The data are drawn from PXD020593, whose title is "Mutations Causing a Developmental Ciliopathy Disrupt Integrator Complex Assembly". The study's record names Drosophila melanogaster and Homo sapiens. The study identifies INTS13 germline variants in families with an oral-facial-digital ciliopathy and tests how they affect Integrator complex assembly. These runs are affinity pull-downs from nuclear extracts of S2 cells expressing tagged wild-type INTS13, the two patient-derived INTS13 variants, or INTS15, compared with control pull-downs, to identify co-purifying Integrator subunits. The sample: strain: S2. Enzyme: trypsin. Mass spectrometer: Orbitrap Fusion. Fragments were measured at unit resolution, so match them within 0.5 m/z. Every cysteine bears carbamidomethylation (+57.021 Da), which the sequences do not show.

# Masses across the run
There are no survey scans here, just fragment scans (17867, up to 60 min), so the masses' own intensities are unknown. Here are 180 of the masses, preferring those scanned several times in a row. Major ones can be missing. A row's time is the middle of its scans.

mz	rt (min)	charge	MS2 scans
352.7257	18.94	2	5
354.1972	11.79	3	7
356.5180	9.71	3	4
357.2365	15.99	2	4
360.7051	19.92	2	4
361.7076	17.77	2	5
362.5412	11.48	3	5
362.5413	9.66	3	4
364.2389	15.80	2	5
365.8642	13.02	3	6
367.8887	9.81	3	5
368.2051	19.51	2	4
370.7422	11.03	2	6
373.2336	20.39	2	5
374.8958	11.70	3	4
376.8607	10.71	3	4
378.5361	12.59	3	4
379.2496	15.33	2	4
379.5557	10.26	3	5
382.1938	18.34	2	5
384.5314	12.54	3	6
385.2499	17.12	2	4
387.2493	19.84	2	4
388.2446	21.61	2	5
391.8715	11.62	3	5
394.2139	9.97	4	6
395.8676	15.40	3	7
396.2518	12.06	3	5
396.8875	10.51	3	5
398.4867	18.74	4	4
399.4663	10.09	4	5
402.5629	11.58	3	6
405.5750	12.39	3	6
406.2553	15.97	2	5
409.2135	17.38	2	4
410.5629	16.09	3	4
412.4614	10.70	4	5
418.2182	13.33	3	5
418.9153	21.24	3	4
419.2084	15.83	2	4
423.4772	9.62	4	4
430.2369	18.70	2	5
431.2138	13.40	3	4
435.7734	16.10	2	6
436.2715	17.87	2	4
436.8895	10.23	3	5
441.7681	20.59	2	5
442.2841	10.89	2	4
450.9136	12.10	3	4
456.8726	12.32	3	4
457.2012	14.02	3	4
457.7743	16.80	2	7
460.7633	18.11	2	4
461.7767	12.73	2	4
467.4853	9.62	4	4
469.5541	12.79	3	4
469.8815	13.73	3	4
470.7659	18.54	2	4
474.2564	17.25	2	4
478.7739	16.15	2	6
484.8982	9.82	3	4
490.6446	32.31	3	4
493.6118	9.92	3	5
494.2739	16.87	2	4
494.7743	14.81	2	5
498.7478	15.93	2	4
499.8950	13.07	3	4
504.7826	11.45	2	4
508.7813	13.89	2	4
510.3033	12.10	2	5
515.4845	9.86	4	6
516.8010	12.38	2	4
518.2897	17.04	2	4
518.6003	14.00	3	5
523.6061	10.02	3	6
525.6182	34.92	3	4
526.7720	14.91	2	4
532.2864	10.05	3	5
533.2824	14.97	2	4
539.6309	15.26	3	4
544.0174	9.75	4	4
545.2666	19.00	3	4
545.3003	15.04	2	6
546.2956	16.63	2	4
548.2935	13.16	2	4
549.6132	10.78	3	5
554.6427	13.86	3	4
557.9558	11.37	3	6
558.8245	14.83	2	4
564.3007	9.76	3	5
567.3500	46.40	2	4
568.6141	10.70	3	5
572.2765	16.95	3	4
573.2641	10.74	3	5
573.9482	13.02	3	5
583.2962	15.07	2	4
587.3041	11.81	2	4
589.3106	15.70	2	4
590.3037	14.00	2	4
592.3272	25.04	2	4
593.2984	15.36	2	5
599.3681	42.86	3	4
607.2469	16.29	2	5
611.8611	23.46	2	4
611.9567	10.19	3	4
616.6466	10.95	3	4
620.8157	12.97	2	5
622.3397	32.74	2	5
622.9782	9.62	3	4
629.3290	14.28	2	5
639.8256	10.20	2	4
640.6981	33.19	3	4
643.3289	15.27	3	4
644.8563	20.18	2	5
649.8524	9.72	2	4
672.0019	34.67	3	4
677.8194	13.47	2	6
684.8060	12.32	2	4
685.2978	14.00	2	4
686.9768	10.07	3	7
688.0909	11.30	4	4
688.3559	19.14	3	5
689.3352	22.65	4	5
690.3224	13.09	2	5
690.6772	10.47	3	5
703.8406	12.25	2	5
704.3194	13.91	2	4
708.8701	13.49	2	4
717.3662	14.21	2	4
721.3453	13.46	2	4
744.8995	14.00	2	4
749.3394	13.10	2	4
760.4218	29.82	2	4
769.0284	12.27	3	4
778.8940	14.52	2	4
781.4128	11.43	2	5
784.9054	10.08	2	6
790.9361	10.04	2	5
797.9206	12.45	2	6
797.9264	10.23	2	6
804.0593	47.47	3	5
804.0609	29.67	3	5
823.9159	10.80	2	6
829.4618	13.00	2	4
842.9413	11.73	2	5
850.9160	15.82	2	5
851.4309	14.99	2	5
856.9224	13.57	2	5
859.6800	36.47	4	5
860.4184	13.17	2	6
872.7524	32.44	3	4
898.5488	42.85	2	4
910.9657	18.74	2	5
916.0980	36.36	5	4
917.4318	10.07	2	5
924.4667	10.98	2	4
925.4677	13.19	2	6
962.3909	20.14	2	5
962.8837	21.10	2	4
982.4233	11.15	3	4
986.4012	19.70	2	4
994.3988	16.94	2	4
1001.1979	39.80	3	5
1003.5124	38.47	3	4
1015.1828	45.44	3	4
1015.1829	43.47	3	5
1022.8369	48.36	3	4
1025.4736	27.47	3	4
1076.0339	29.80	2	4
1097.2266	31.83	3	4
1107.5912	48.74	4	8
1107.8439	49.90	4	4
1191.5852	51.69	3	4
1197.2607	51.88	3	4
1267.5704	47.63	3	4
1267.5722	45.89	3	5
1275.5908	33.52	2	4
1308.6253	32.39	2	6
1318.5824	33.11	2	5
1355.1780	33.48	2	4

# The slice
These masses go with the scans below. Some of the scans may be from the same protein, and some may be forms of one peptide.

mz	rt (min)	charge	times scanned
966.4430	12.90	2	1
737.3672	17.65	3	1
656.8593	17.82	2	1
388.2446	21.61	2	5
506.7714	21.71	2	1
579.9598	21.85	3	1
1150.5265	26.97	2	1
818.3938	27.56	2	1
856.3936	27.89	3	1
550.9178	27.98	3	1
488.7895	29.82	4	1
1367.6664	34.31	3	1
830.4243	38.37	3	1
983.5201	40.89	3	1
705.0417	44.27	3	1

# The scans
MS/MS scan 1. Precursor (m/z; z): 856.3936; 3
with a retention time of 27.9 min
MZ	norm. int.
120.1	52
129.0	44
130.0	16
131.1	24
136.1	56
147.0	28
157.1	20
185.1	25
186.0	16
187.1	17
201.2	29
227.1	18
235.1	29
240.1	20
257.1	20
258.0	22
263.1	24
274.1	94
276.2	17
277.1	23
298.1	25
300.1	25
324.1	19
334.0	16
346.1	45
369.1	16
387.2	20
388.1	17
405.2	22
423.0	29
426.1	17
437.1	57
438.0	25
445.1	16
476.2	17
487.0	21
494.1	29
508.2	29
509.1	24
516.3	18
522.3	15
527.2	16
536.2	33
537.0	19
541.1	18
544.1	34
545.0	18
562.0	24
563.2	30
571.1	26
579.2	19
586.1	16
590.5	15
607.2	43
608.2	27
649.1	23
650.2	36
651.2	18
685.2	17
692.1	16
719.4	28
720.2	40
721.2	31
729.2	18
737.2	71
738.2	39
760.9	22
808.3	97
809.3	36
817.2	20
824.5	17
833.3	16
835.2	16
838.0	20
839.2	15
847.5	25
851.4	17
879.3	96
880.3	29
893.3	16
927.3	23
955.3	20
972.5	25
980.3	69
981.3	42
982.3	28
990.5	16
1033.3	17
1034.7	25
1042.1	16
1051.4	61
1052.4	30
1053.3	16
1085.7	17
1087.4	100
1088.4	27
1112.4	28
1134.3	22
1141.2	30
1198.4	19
Labelled peaks: y1 147.0 | y2 276.2 | y4 476.2 | y5 563.2 | y6 650.2 | y7 737.2 | y8 808.3 | y9 879.3 | y11 1051.4 | y12 1198.4 | b2 274.1 | b3 437.1 | b4 536.2 | b5 607.2 | b6 720.2 | y1-H2O 129.0 | y2-H2O 258.0 | b7-H2O 817.2 | a4 508.2 | y10 or y18(2+) 980.3 | imm. F 120.1 | imm. Y 136.1 | y6 isotope 651.2 | y7 isotope 738.2 | y8 isotope 809.3 | y9 isotope 880.3 | y11 isotope 1052.4
Peptide: LCYVALDFEQEM(ox)ATAASSSSLEK with an M+1 precursor
Assignment confidence: 90%
Alternatives: ESDIYLSFPYQVGIMFDDANDK (5%)
Protein: Actin-5C (Act5C, P10987) (or a close relative)

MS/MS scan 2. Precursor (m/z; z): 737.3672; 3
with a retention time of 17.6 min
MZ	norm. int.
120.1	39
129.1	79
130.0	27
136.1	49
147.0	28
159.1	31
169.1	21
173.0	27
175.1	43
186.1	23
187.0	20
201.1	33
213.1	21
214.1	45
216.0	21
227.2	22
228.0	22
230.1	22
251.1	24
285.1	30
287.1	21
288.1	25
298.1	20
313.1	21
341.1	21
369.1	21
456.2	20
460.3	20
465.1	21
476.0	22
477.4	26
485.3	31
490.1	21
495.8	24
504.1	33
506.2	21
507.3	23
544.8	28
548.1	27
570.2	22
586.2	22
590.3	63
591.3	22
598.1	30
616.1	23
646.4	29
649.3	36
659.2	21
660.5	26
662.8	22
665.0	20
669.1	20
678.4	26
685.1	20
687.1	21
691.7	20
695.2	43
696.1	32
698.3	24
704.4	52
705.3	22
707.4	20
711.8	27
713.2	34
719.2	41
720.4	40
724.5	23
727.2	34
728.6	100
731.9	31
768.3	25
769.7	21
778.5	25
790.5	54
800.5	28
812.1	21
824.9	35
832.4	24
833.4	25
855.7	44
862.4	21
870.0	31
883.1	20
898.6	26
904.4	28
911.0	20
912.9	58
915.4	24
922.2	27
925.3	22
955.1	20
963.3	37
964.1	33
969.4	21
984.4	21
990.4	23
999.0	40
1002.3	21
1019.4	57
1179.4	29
Labelled peaks: y1 175.1 | y3 369.1 | y4 506.2 | y7 719.2 | y8 832.4 | y9 969.4 | y9(2+) 485.3 | y11 1179.4 | y11(2+) 590.3 | y13(2+) 704.4 | y15(2+) 790.5 | y16(2+) 855.7 | y17(2+) 912.9 | y18(2+) 963.3 | y19(2+) 999.0 | b2 214.1 | b3 285.1 | b10-H2O(2+) 507.3 | a2 186.1
Peptide: VNATNMGDDIPLHLAAAHGHR
Assignment confidence: 99%
Protein: Integrin linked kinase, isoform A (Ilk, Q9V400)

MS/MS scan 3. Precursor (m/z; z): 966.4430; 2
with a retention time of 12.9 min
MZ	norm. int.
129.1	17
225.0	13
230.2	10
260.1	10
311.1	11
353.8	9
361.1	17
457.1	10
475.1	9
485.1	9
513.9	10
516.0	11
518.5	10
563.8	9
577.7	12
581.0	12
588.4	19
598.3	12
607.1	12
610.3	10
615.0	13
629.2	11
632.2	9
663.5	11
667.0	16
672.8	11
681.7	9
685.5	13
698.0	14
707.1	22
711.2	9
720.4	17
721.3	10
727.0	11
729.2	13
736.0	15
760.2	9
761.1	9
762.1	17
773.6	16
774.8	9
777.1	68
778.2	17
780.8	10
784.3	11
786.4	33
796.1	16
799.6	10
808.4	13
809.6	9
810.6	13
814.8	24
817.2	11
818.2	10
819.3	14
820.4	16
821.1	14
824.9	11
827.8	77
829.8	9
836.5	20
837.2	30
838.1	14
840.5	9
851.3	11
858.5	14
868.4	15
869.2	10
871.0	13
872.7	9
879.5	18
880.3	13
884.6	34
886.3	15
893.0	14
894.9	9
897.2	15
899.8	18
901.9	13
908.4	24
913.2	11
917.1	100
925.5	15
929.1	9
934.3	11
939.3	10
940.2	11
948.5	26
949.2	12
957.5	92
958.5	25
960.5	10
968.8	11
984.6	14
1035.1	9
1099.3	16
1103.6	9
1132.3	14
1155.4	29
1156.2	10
Labelled peaks: y2 260.1 | y3 361.1 | y5 588.4 | y8 948.5 | b6 760.2 | b7 897.2 | b9 1099.3 | b13(2+) 786.4 | y1-H2O 129.1 | b4-NH3 485.1 | b15-H2O(2+) 884.6 | y4 or y8(2+) 475.1 | parent-H2O(2+) 957.5
Peptide: ERSEEEHSDNMLNTIK
Assignment confidence: 99%
Protein: Transcription factor Adf-1 (Adf1, P05552)

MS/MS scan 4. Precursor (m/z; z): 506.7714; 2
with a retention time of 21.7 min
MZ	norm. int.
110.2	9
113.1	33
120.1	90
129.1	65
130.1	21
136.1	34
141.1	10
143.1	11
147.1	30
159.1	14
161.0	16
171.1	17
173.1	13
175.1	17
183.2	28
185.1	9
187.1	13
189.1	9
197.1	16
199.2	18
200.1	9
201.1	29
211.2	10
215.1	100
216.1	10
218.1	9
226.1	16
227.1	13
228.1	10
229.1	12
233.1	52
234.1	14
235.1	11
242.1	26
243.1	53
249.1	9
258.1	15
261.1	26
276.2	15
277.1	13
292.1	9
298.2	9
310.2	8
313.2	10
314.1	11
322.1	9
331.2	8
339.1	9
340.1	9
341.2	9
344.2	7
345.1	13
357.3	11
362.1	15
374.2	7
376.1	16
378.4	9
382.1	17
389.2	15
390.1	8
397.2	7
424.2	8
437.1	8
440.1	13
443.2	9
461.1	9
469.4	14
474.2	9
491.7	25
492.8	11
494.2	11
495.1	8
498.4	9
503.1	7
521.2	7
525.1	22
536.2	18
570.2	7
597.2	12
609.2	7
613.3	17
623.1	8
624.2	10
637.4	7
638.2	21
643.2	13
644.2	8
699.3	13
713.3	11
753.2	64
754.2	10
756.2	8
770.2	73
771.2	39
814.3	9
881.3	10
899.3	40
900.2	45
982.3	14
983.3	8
Labelled peaks: y1 147.1 | y2 276.2 | y3 389.2 | y4 536.2 | y5 699.3 | y6 770.2 | y7 899.3 | b2 243.1 | b3 314.1 | b5 624.2 | y1-H2O 129.1 | a2 215.1 | imm. F 120.1 | imm. Y 136.1 | y6 isotope 771.2
Peptide: LEAYFLEK
Assignment confidence: 99%
Protein: Ankyrin repeat and LEM domain-containing protein 2 homolog (Ankle2, Q8MQX9)

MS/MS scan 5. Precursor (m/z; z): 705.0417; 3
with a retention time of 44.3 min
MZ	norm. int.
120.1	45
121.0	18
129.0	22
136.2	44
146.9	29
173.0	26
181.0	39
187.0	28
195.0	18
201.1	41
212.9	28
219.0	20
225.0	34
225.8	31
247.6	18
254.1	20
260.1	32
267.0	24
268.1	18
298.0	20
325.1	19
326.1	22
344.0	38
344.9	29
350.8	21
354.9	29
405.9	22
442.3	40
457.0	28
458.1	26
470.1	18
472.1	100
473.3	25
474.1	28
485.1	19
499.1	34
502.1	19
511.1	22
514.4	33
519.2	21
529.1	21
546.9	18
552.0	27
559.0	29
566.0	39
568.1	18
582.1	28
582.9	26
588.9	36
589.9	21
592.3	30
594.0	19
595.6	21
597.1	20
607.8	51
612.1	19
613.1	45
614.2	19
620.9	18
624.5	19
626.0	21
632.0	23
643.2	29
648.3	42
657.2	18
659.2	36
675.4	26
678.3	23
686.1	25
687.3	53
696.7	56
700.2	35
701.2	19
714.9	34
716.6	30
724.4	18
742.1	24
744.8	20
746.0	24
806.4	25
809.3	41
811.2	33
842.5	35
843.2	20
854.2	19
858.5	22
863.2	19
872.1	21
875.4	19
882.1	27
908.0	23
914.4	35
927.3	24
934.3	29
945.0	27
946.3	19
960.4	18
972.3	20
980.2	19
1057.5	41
Labelled peaks: y1 146.9 | y2 260.1 | y6 700.2 | y9 1057.5 | y15(2+) 806.4 | b3 344.0 | b5 502.1 | b3-H2O 326.1 | b7-H2O 612.1 | y4 or b10(2+) 472.1 | y6 isotope 701.2
Peptide: (ac)-SLTSAAGIISLLDEPMPDLK
Assignment confidence: 90%
Protein: 26S proteasome non-ATPase regulatory subunit 1 (Rpn2, Q9V3P6)

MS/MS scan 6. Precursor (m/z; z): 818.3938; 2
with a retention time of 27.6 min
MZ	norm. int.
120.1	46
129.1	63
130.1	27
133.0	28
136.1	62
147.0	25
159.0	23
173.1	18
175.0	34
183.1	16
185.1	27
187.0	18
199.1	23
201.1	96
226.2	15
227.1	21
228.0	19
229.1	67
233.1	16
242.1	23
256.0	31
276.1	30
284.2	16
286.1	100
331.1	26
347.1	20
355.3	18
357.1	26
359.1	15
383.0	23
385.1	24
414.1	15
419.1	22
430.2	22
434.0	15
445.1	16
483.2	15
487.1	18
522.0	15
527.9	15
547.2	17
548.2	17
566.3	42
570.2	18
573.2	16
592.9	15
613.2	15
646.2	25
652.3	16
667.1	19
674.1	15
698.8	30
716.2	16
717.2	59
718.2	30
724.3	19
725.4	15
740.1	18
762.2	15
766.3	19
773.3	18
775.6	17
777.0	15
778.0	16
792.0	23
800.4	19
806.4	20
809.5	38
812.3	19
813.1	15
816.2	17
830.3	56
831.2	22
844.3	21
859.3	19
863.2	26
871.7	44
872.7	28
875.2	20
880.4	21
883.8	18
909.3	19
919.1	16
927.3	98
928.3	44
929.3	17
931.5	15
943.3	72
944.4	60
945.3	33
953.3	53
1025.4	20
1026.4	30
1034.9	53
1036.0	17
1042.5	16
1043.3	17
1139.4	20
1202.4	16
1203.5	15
Labelled peaks: y1 175.0 | y3 331.1 | y4 430.2 | y6 646.2 | y7 717.2 | y7(2+) 359.1 | y8 830.3 | y9 943.3 | y10 1042.5 | y11 1202.4 | b2 276.1 | b3 347.1 | b4 434.0 | b7 806.4 | b8 919.1 | y8-H2O 812.3 | parent-H2O(2+) 809.5 | y7 isotope 718.2 | y8 isotope 831.2 | y11 isotope 1203.5
Peptide: DCASCVLLATDVVGR
Assignment confidence: 99%
Protein: Probable ATP-dependent RNA helicase CG8611 (CG8611, Q86B47)

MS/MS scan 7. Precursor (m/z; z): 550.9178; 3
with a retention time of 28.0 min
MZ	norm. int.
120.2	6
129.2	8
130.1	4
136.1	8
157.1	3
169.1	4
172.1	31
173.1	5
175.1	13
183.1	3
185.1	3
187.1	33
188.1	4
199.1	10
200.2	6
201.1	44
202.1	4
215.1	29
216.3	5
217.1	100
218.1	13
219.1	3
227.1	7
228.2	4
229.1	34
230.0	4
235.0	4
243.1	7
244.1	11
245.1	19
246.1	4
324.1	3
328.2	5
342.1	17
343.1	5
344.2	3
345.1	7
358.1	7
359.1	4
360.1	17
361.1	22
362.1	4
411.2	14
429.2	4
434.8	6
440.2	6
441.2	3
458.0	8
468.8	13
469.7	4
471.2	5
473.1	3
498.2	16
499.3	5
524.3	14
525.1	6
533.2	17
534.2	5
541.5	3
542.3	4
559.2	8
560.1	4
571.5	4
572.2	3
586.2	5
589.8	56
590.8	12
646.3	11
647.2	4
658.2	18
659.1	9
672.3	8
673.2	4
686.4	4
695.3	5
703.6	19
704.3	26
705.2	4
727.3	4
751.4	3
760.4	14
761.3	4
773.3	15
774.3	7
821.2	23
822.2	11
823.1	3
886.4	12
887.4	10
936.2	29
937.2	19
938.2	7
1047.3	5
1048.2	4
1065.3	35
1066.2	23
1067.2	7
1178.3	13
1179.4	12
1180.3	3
Labelled peaks: y1 175.1 | y2 361.1 | y3 498.2 | y4 658.2 | y5 821.2 | y5(2+) 411.2 | y6 936.2 | y6(2+) 468.8 | y7 1065.3 | y7(2+) 533.2 | y8 1178.3 | y8(2+) 589.8 | y10(2+) 704.3 | y11(2+) 760.4 | b2 245.1 | b3 360.1 | b4 473.1 | b5 586.2 | b6(2+) 358.1 | y1-H2O 157.1 | y7-H2O 1047.3 | y7-H2O(2+) 524.3 | b2-H2O 227.1 | b3-H2O 342.1 | a2 217.1 | imm. Y 136.1 | y2 isotope 362.1 | y3 isotope 499.3 | y4 isotope 659.1 | y5 isotope 822.2 | y6 isotope 937.2 | y7 isotope 1066.2 | y8 isotope 1179.4
Peptide: MLDILEDYCHWR
Assignment confidence: 99%
Protein: Chromatin-remodeling complex ATPase chain Iswi (Iswi, Q24368)

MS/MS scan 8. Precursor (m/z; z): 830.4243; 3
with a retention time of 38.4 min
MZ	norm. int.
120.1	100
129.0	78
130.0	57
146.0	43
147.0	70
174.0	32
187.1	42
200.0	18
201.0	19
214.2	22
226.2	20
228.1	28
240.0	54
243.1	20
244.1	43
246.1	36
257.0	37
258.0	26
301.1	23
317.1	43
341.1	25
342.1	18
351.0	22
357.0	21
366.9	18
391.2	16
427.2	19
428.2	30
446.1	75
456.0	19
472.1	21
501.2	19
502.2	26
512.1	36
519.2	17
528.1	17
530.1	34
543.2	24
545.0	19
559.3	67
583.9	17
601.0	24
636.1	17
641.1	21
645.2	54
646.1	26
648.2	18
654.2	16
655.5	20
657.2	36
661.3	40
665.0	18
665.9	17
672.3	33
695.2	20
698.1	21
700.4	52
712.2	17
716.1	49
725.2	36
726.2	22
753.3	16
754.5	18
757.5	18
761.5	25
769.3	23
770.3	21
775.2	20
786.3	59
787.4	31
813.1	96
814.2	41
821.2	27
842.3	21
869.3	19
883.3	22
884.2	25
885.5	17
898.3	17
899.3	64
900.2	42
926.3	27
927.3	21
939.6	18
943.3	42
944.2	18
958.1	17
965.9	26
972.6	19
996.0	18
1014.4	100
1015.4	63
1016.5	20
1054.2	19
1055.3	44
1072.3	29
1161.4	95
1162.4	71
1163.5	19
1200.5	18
Labelled peaks: y1 147.0 | y2 246.1 | y3 317.1 | y4 446.1 | y5 559.3 | y6 672.3 | y7 786.3 | y8 899.3 | y9 1014.4 | y10 1161.4 | b1 174.0 | b4 530.1 | b6 716.1 | b8 943.3 | b8(2+) 472.1 | b9 1072.3 | b10 1200.5 | b10(2+) 601.0 | b11(2+) 665.0 | b16(2+) 965.9 | y1-H2O 129.0 | y4-H2O 428.2 | y6-H2O 654.2 | y7-NH3 769.3 | b4-H2O 512.1 | b8-NH3 926.3 | a1 146.0 | a4 502.2 | b5 or y11(2+) 645.2 | imm. F 120.1 | y7 isotope 787.4 | y8 isotope 900.2 | b8 isotope 944.2 | y9 isotope 1015.4 | y10 isotope 1162.4
Peptide: (ac)-MDKLDANLEQQFDLNLIEAVK
Assignment confidence: 99%
Protein: Transcription factor Adf-1 (Adf1, P05552)

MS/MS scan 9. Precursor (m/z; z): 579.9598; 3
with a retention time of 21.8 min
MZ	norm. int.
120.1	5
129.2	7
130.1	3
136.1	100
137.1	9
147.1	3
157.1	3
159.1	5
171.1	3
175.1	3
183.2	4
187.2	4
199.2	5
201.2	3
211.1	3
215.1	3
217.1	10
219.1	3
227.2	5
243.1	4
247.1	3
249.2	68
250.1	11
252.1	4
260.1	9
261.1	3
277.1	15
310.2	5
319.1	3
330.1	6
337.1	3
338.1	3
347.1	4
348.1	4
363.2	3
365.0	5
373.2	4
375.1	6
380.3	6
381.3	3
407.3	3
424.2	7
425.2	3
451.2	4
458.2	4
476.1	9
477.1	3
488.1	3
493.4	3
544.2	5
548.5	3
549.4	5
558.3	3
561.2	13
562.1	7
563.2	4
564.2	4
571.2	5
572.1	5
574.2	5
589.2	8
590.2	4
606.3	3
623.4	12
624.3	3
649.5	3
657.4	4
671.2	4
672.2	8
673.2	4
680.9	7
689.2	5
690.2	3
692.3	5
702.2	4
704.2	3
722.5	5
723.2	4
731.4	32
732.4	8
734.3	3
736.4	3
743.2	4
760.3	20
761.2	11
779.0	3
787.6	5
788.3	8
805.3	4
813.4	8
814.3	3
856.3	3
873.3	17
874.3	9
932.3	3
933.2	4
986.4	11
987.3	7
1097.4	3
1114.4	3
Labelled peaks: y2 310.2 | y4 561.2 | y5 689.2 | y6 760.3 | y7 873.3 | y8 986.4 | y10(2+) 623.4 | y12(2+) 731.4 | y13(2+) 788.3 | b2 277.1 | b10(2+) 589.2 | b2-NH3 260.1 | b4-NH3 476.1 | a2 249.2 | imm. Y 136.1 | b4-NH3 isotope 477.1 | y4 isotope 562.1 | y5 isotope 690.2 | y6 isotope 761.2 | y7 isotope 874.3 | y8 isotope 987.3
Peptide: YLTDMQLLAQHNKY
Assignment confidence: 99%
Protein: Transcription factor Adf-1 (Adf1, P05552)

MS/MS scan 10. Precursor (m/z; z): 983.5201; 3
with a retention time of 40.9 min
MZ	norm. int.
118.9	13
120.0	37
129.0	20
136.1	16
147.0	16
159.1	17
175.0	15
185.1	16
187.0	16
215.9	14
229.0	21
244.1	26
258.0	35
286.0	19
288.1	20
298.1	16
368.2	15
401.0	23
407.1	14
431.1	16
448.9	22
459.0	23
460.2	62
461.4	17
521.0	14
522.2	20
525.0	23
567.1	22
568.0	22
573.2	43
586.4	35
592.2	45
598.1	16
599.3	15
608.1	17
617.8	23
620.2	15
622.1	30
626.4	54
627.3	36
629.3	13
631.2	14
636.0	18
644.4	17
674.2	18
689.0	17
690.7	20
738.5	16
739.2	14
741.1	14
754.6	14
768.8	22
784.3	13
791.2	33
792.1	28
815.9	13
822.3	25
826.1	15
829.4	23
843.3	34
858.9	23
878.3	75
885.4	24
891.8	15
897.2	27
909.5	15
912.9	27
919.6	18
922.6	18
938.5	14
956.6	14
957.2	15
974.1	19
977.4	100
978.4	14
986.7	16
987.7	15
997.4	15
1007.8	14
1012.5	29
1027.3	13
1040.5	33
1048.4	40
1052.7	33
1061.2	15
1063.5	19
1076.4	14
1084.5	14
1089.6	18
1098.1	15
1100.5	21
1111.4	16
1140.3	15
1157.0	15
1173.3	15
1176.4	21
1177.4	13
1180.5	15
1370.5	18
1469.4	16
Labelled peaks: y4 460.2 | y5 573.2 | y6 644.4 | y7 791.2 | y8 878.3 | y9 977.4 | y10 1048.4 | y11 1176.4 | y22(2+) 1100.5 | y23(2+) 1157.0 | b3 288.1 | b5 522.2 | b8 885.4 | b12(2+) 586.4 | b13(2+) 636.0 | b17(2+) 843.3 | y2-NH3 229.0 | a2 147.0 | a4 407.1 | y1 or b2 175.0 | imm. F 120.0 | y9 isotope 978.4 | y11 isotope 1177.4
Peptide: SSLFSLLHGATGVVVDTSQAVSFALDVAR with an M+1 precursor
Assignment confidence: 95%
Protein: Integrin linked kinase, isoform A (Ilk, Q9V400)

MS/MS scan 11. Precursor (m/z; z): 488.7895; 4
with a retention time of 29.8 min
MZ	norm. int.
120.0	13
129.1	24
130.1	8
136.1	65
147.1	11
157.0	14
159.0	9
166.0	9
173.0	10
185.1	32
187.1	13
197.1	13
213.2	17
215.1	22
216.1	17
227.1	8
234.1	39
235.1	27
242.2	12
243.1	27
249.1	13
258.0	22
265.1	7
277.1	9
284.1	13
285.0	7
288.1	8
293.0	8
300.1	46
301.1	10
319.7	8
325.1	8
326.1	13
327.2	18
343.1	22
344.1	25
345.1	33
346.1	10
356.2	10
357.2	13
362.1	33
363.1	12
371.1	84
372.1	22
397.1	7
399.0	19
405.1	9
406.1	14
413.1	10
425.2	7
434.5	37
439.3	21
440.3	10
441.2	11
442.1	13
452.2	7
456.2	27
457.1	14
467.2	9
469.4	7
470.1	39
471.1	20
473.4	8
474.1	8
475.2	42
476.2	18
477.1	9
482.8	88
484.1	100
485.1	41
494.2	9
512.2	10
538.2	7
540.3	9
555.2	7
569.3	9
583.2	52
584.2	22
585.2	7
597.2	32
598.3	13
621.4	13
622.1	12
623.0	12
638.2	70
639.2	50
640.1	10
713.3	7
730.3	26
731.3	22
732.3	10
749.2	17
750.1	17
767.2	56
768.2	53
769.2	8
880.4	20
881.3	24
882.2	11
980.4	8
Labelled peaks: y2 288.1 | y5 583.2 | y6 730.3 | y8(2+) 482.8 | y9(2+) 540.3 | b3 371.1 | b5 597.2 | y6-NH3 713.3 | a4 456.2 | a5 569.3 | b4 or y4 484.1 | imm. F 120.0 | imm. Y 136.1 | b3 isotope 372.1 | y5 isotope 584.2 | b5 isotope 598.3
Peptide: KLELLLYDPHFVPVLR
Assignment confidence: 99%
Protein: Ankyrin repeat and LEM domain-containing protein 2 homolog (Ankle2, Q8MQX9)

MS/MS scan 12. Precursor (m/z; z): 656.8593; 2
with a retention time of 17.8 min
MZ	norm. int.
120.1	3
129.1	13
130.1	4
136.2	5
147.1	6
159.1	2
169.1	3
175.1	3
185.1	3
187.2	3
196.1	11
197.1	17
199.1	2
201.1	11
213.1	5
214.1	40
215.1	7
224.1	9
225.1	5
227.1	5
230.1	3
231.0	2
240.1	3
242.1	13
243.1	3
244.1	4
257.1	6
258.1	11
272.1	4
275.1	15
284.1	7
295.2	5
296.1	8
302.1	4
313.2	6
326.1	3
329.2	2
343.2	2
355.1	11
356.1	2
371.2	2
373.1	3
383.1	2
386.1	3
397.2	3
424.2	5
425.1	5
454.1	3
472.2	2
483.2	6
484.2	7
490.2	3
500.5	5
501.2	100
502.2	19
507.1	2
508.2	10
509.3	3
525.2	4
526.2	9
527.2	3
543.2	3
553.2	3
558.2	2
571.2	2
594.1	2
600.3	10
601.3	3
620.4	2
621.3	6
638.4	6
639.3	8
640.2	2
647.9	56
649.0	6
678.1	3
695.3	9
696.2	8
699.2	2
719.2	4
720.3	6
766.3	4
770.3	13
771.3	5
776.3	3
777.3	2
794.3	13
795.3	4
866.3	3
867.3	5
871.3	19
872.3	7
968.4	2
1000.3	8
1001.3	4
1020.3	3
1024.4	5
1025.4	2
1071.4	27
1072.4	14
Labelled peaks: y1 147.1 | y2 275.1 | y4 501.2 | y5 600.3 | y7 770.3 | y8 871.3 | y9 1000.3 | y10 1071.4 | b2 242.1 | b3 313.2 | b5 543.2 | y1-H2O 129.1 | y2-NH3 258.1 | y4-NH3 484.2 | b2-H2O 224.1 | b3-H2O 295.2 | b3-NH3 296.1 | b4-H2O 424.2 | b5-H2O 525.2 | b5-NH3 526.2 | b7-H2O 695.3 | b8-H2O 794.3 | a2 214.1 | parent-H2O(2+) 647.9 | y4 isotope 502.2 | b5-NH3 isotope 527.2 | y5 isotope 601.3 | y7 isotope 771.3 | y8 isotope 872.3 | y9 isotope 1001.3 | y10 isotope 1072.4
Peptide: QIAETLGVPEQK
Assignment confidence: 99%
Protein: Transcription factor Adf-1 (Adf1, P05552)

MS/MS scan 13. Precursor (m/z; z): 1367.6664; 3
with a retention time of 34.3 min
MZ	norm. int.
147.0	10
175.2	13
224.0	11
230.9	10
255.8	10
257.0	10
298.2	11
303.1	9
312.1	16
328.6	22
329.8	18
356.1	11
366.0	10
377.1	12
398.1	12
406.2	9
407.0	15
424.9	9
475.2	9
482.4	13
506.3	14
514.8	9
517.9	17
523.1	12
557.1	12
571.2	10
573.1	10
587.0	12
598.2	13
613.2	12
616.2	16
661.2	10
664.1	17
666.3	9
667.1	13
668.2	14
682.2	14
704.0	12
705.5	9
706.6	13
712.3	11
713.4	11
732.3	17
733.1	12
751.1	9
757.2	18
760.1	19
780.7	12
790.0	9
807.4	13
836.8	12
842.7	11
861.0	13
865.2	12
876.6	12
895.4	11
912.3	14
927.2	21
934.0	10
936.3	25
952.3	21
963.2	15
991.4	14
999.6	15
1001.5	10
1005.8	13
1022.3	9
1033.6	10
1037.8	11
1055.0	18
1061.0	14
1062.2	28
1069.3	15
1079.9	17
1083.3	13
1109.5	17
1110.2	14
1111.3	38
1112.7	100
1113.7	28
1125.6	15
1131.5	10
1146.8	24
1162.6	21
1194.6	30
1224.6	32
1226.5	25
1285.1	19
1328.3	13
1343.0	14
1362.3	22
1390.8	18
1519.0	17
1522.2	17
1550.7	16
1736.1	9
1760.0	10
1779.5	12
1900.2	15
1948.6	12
Labelled peaks: none made
Peptide: unidentified

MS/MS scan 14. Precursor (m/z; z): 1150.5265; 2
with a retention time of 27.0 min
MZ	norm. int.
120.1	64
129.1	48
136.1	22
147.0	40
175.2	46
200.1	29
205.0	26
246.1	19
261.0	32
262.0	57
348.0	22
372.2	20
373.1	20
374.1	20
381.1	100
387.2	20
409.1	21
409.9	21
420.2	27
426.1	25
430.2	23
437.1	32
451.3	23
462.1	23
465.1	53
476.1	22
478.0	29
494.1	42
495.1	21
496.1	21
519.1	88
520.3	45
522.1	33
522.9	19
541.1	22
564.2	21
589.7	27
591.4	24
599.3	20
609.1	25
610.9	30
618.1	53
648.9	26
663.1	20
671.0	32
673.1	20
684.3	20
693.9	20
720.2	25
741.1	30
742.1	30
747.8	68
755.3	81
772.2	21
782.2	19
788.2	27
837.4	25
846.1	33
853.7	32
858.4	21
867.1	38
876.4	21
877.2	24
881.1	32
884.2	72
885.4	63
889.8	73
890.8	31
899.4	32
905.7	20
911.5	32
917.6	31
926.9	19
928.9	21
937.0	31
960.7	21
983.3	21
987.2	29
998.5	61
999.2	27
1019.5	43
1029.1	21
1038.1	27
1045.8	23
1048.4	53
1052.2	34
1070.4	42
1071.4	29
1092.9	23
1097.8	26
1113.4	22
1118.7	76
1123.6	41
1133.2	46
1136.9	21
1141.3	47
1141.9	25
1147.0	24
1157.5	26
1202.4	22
Labelled peaks: y1 175.2 | y4 519.1 | y5 618.1 | y6 755.3 | y7 884.2 | y8 983.3 | y9 1070.4 | y10 1157.5 | y15(2+) 889.8 | y18(2+) 1048.4 | b2 205.0 | b3 262.0 | b4 409.1 | b5 522.1 | b6 609.1 | parent-H2O(2+) 1141.3 | imm. F 120.1 | y9 isotope 1071.4
Peptide: GFGFLSFEEESSVEHVTNER
Assignment confidence: 99%
Protein: Heterogeneous nuclear ribonucleoprotein 27C (Hrb27C, P48809)

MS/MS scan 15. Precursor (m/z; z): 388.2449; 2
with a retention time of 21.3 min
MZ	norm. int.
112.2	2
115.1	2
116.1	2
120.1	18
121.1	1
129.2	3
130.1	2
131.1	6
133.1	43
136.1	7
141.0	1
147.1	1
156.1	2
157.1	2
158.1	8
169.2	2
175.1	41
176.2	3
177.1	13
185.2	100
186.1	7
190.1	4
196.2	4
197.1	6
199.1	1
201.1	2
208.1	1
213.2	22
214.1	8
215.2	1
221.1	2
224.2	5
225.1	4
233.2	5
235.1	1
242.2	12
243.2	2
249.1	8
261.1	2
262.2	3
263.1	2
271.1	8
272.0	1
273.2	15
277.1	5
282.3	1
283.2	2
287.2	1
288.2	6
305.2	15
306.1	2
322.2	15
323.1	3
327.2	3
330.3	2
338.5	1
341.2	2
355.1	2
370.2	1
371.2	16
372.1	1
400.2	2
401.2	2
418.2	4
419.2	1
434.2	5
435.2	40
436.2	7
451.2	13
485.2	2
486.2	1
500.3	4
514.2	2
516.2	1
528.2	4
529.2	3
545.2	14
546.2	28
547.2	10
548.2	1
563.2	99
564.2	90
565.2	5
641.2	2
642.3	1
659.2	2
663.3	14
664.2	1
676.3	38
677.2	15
Labelled peaks: none made
Peptide: no confident match

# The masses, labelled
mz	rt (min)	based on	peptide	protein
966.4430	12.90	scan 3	ERSEEEHSDNMLNTIK	Adf1
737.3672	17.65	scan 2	VNATNMGDDIPLHLAAAHGHR	Ilk
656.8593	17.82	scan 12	QIAETLGVPEQK	Adf1
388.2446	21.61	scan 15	unlabelled	-
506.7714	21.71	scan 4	LEAYFLEK	Ankle2
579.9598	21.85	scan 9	YLTDMQLLAQHNKY	Adf1
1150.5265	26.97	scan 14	GFGFLSFEEESSVEHVTNER	Hrb27C
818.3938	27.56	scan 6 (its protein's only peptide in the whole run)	DCASCVLLATDVVGR	CG8611 (rests on one peptide)
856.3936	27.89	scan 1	LCYVALDFEQEM(ox)ATAASSSSLEK with an M+1 precursor	Act5C (or a close relative)
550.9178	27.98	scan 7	MLDILEDYCHWR	Iswi
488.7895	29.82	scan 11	KLELLLYDPHFVPVLR	Ankle2
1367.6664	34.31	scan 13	unlabelled	-
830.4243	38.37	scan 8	(ac)-MDKLDANLEQQFDLNLIEAVK	Adf1
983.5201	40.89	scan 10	SSLFSLLHGATGVVVDTSQAVSFALDVAR with an M+1 precursor	Ilk
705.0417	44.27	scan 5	(ac)-SLTSAAGIISLLDEPMPDLK	Rpn2

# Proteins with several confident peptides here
- Scans 2 and 10: 2 peptides of Integrin linked kinase, isoform A (Ilk, Q9V400). These scans cover residues 60-80 and 272-300 of its 448 residues.
- Scans 3, 8, 9 and 12: 4 peptides of Transcription factor Adf-1 (Adf1, P05552). These scans cover residues 10-30, 55-66, 191-206 and 249-262 of its 262 residues.
- Scans 4 and 11: 2 peptides of Ankyrin repeat and LEM domain-containing protein 2 homolog (Ankle2, Q8MQX9). These scans cover residues 393-408 and 654-661 of its 1174 residues.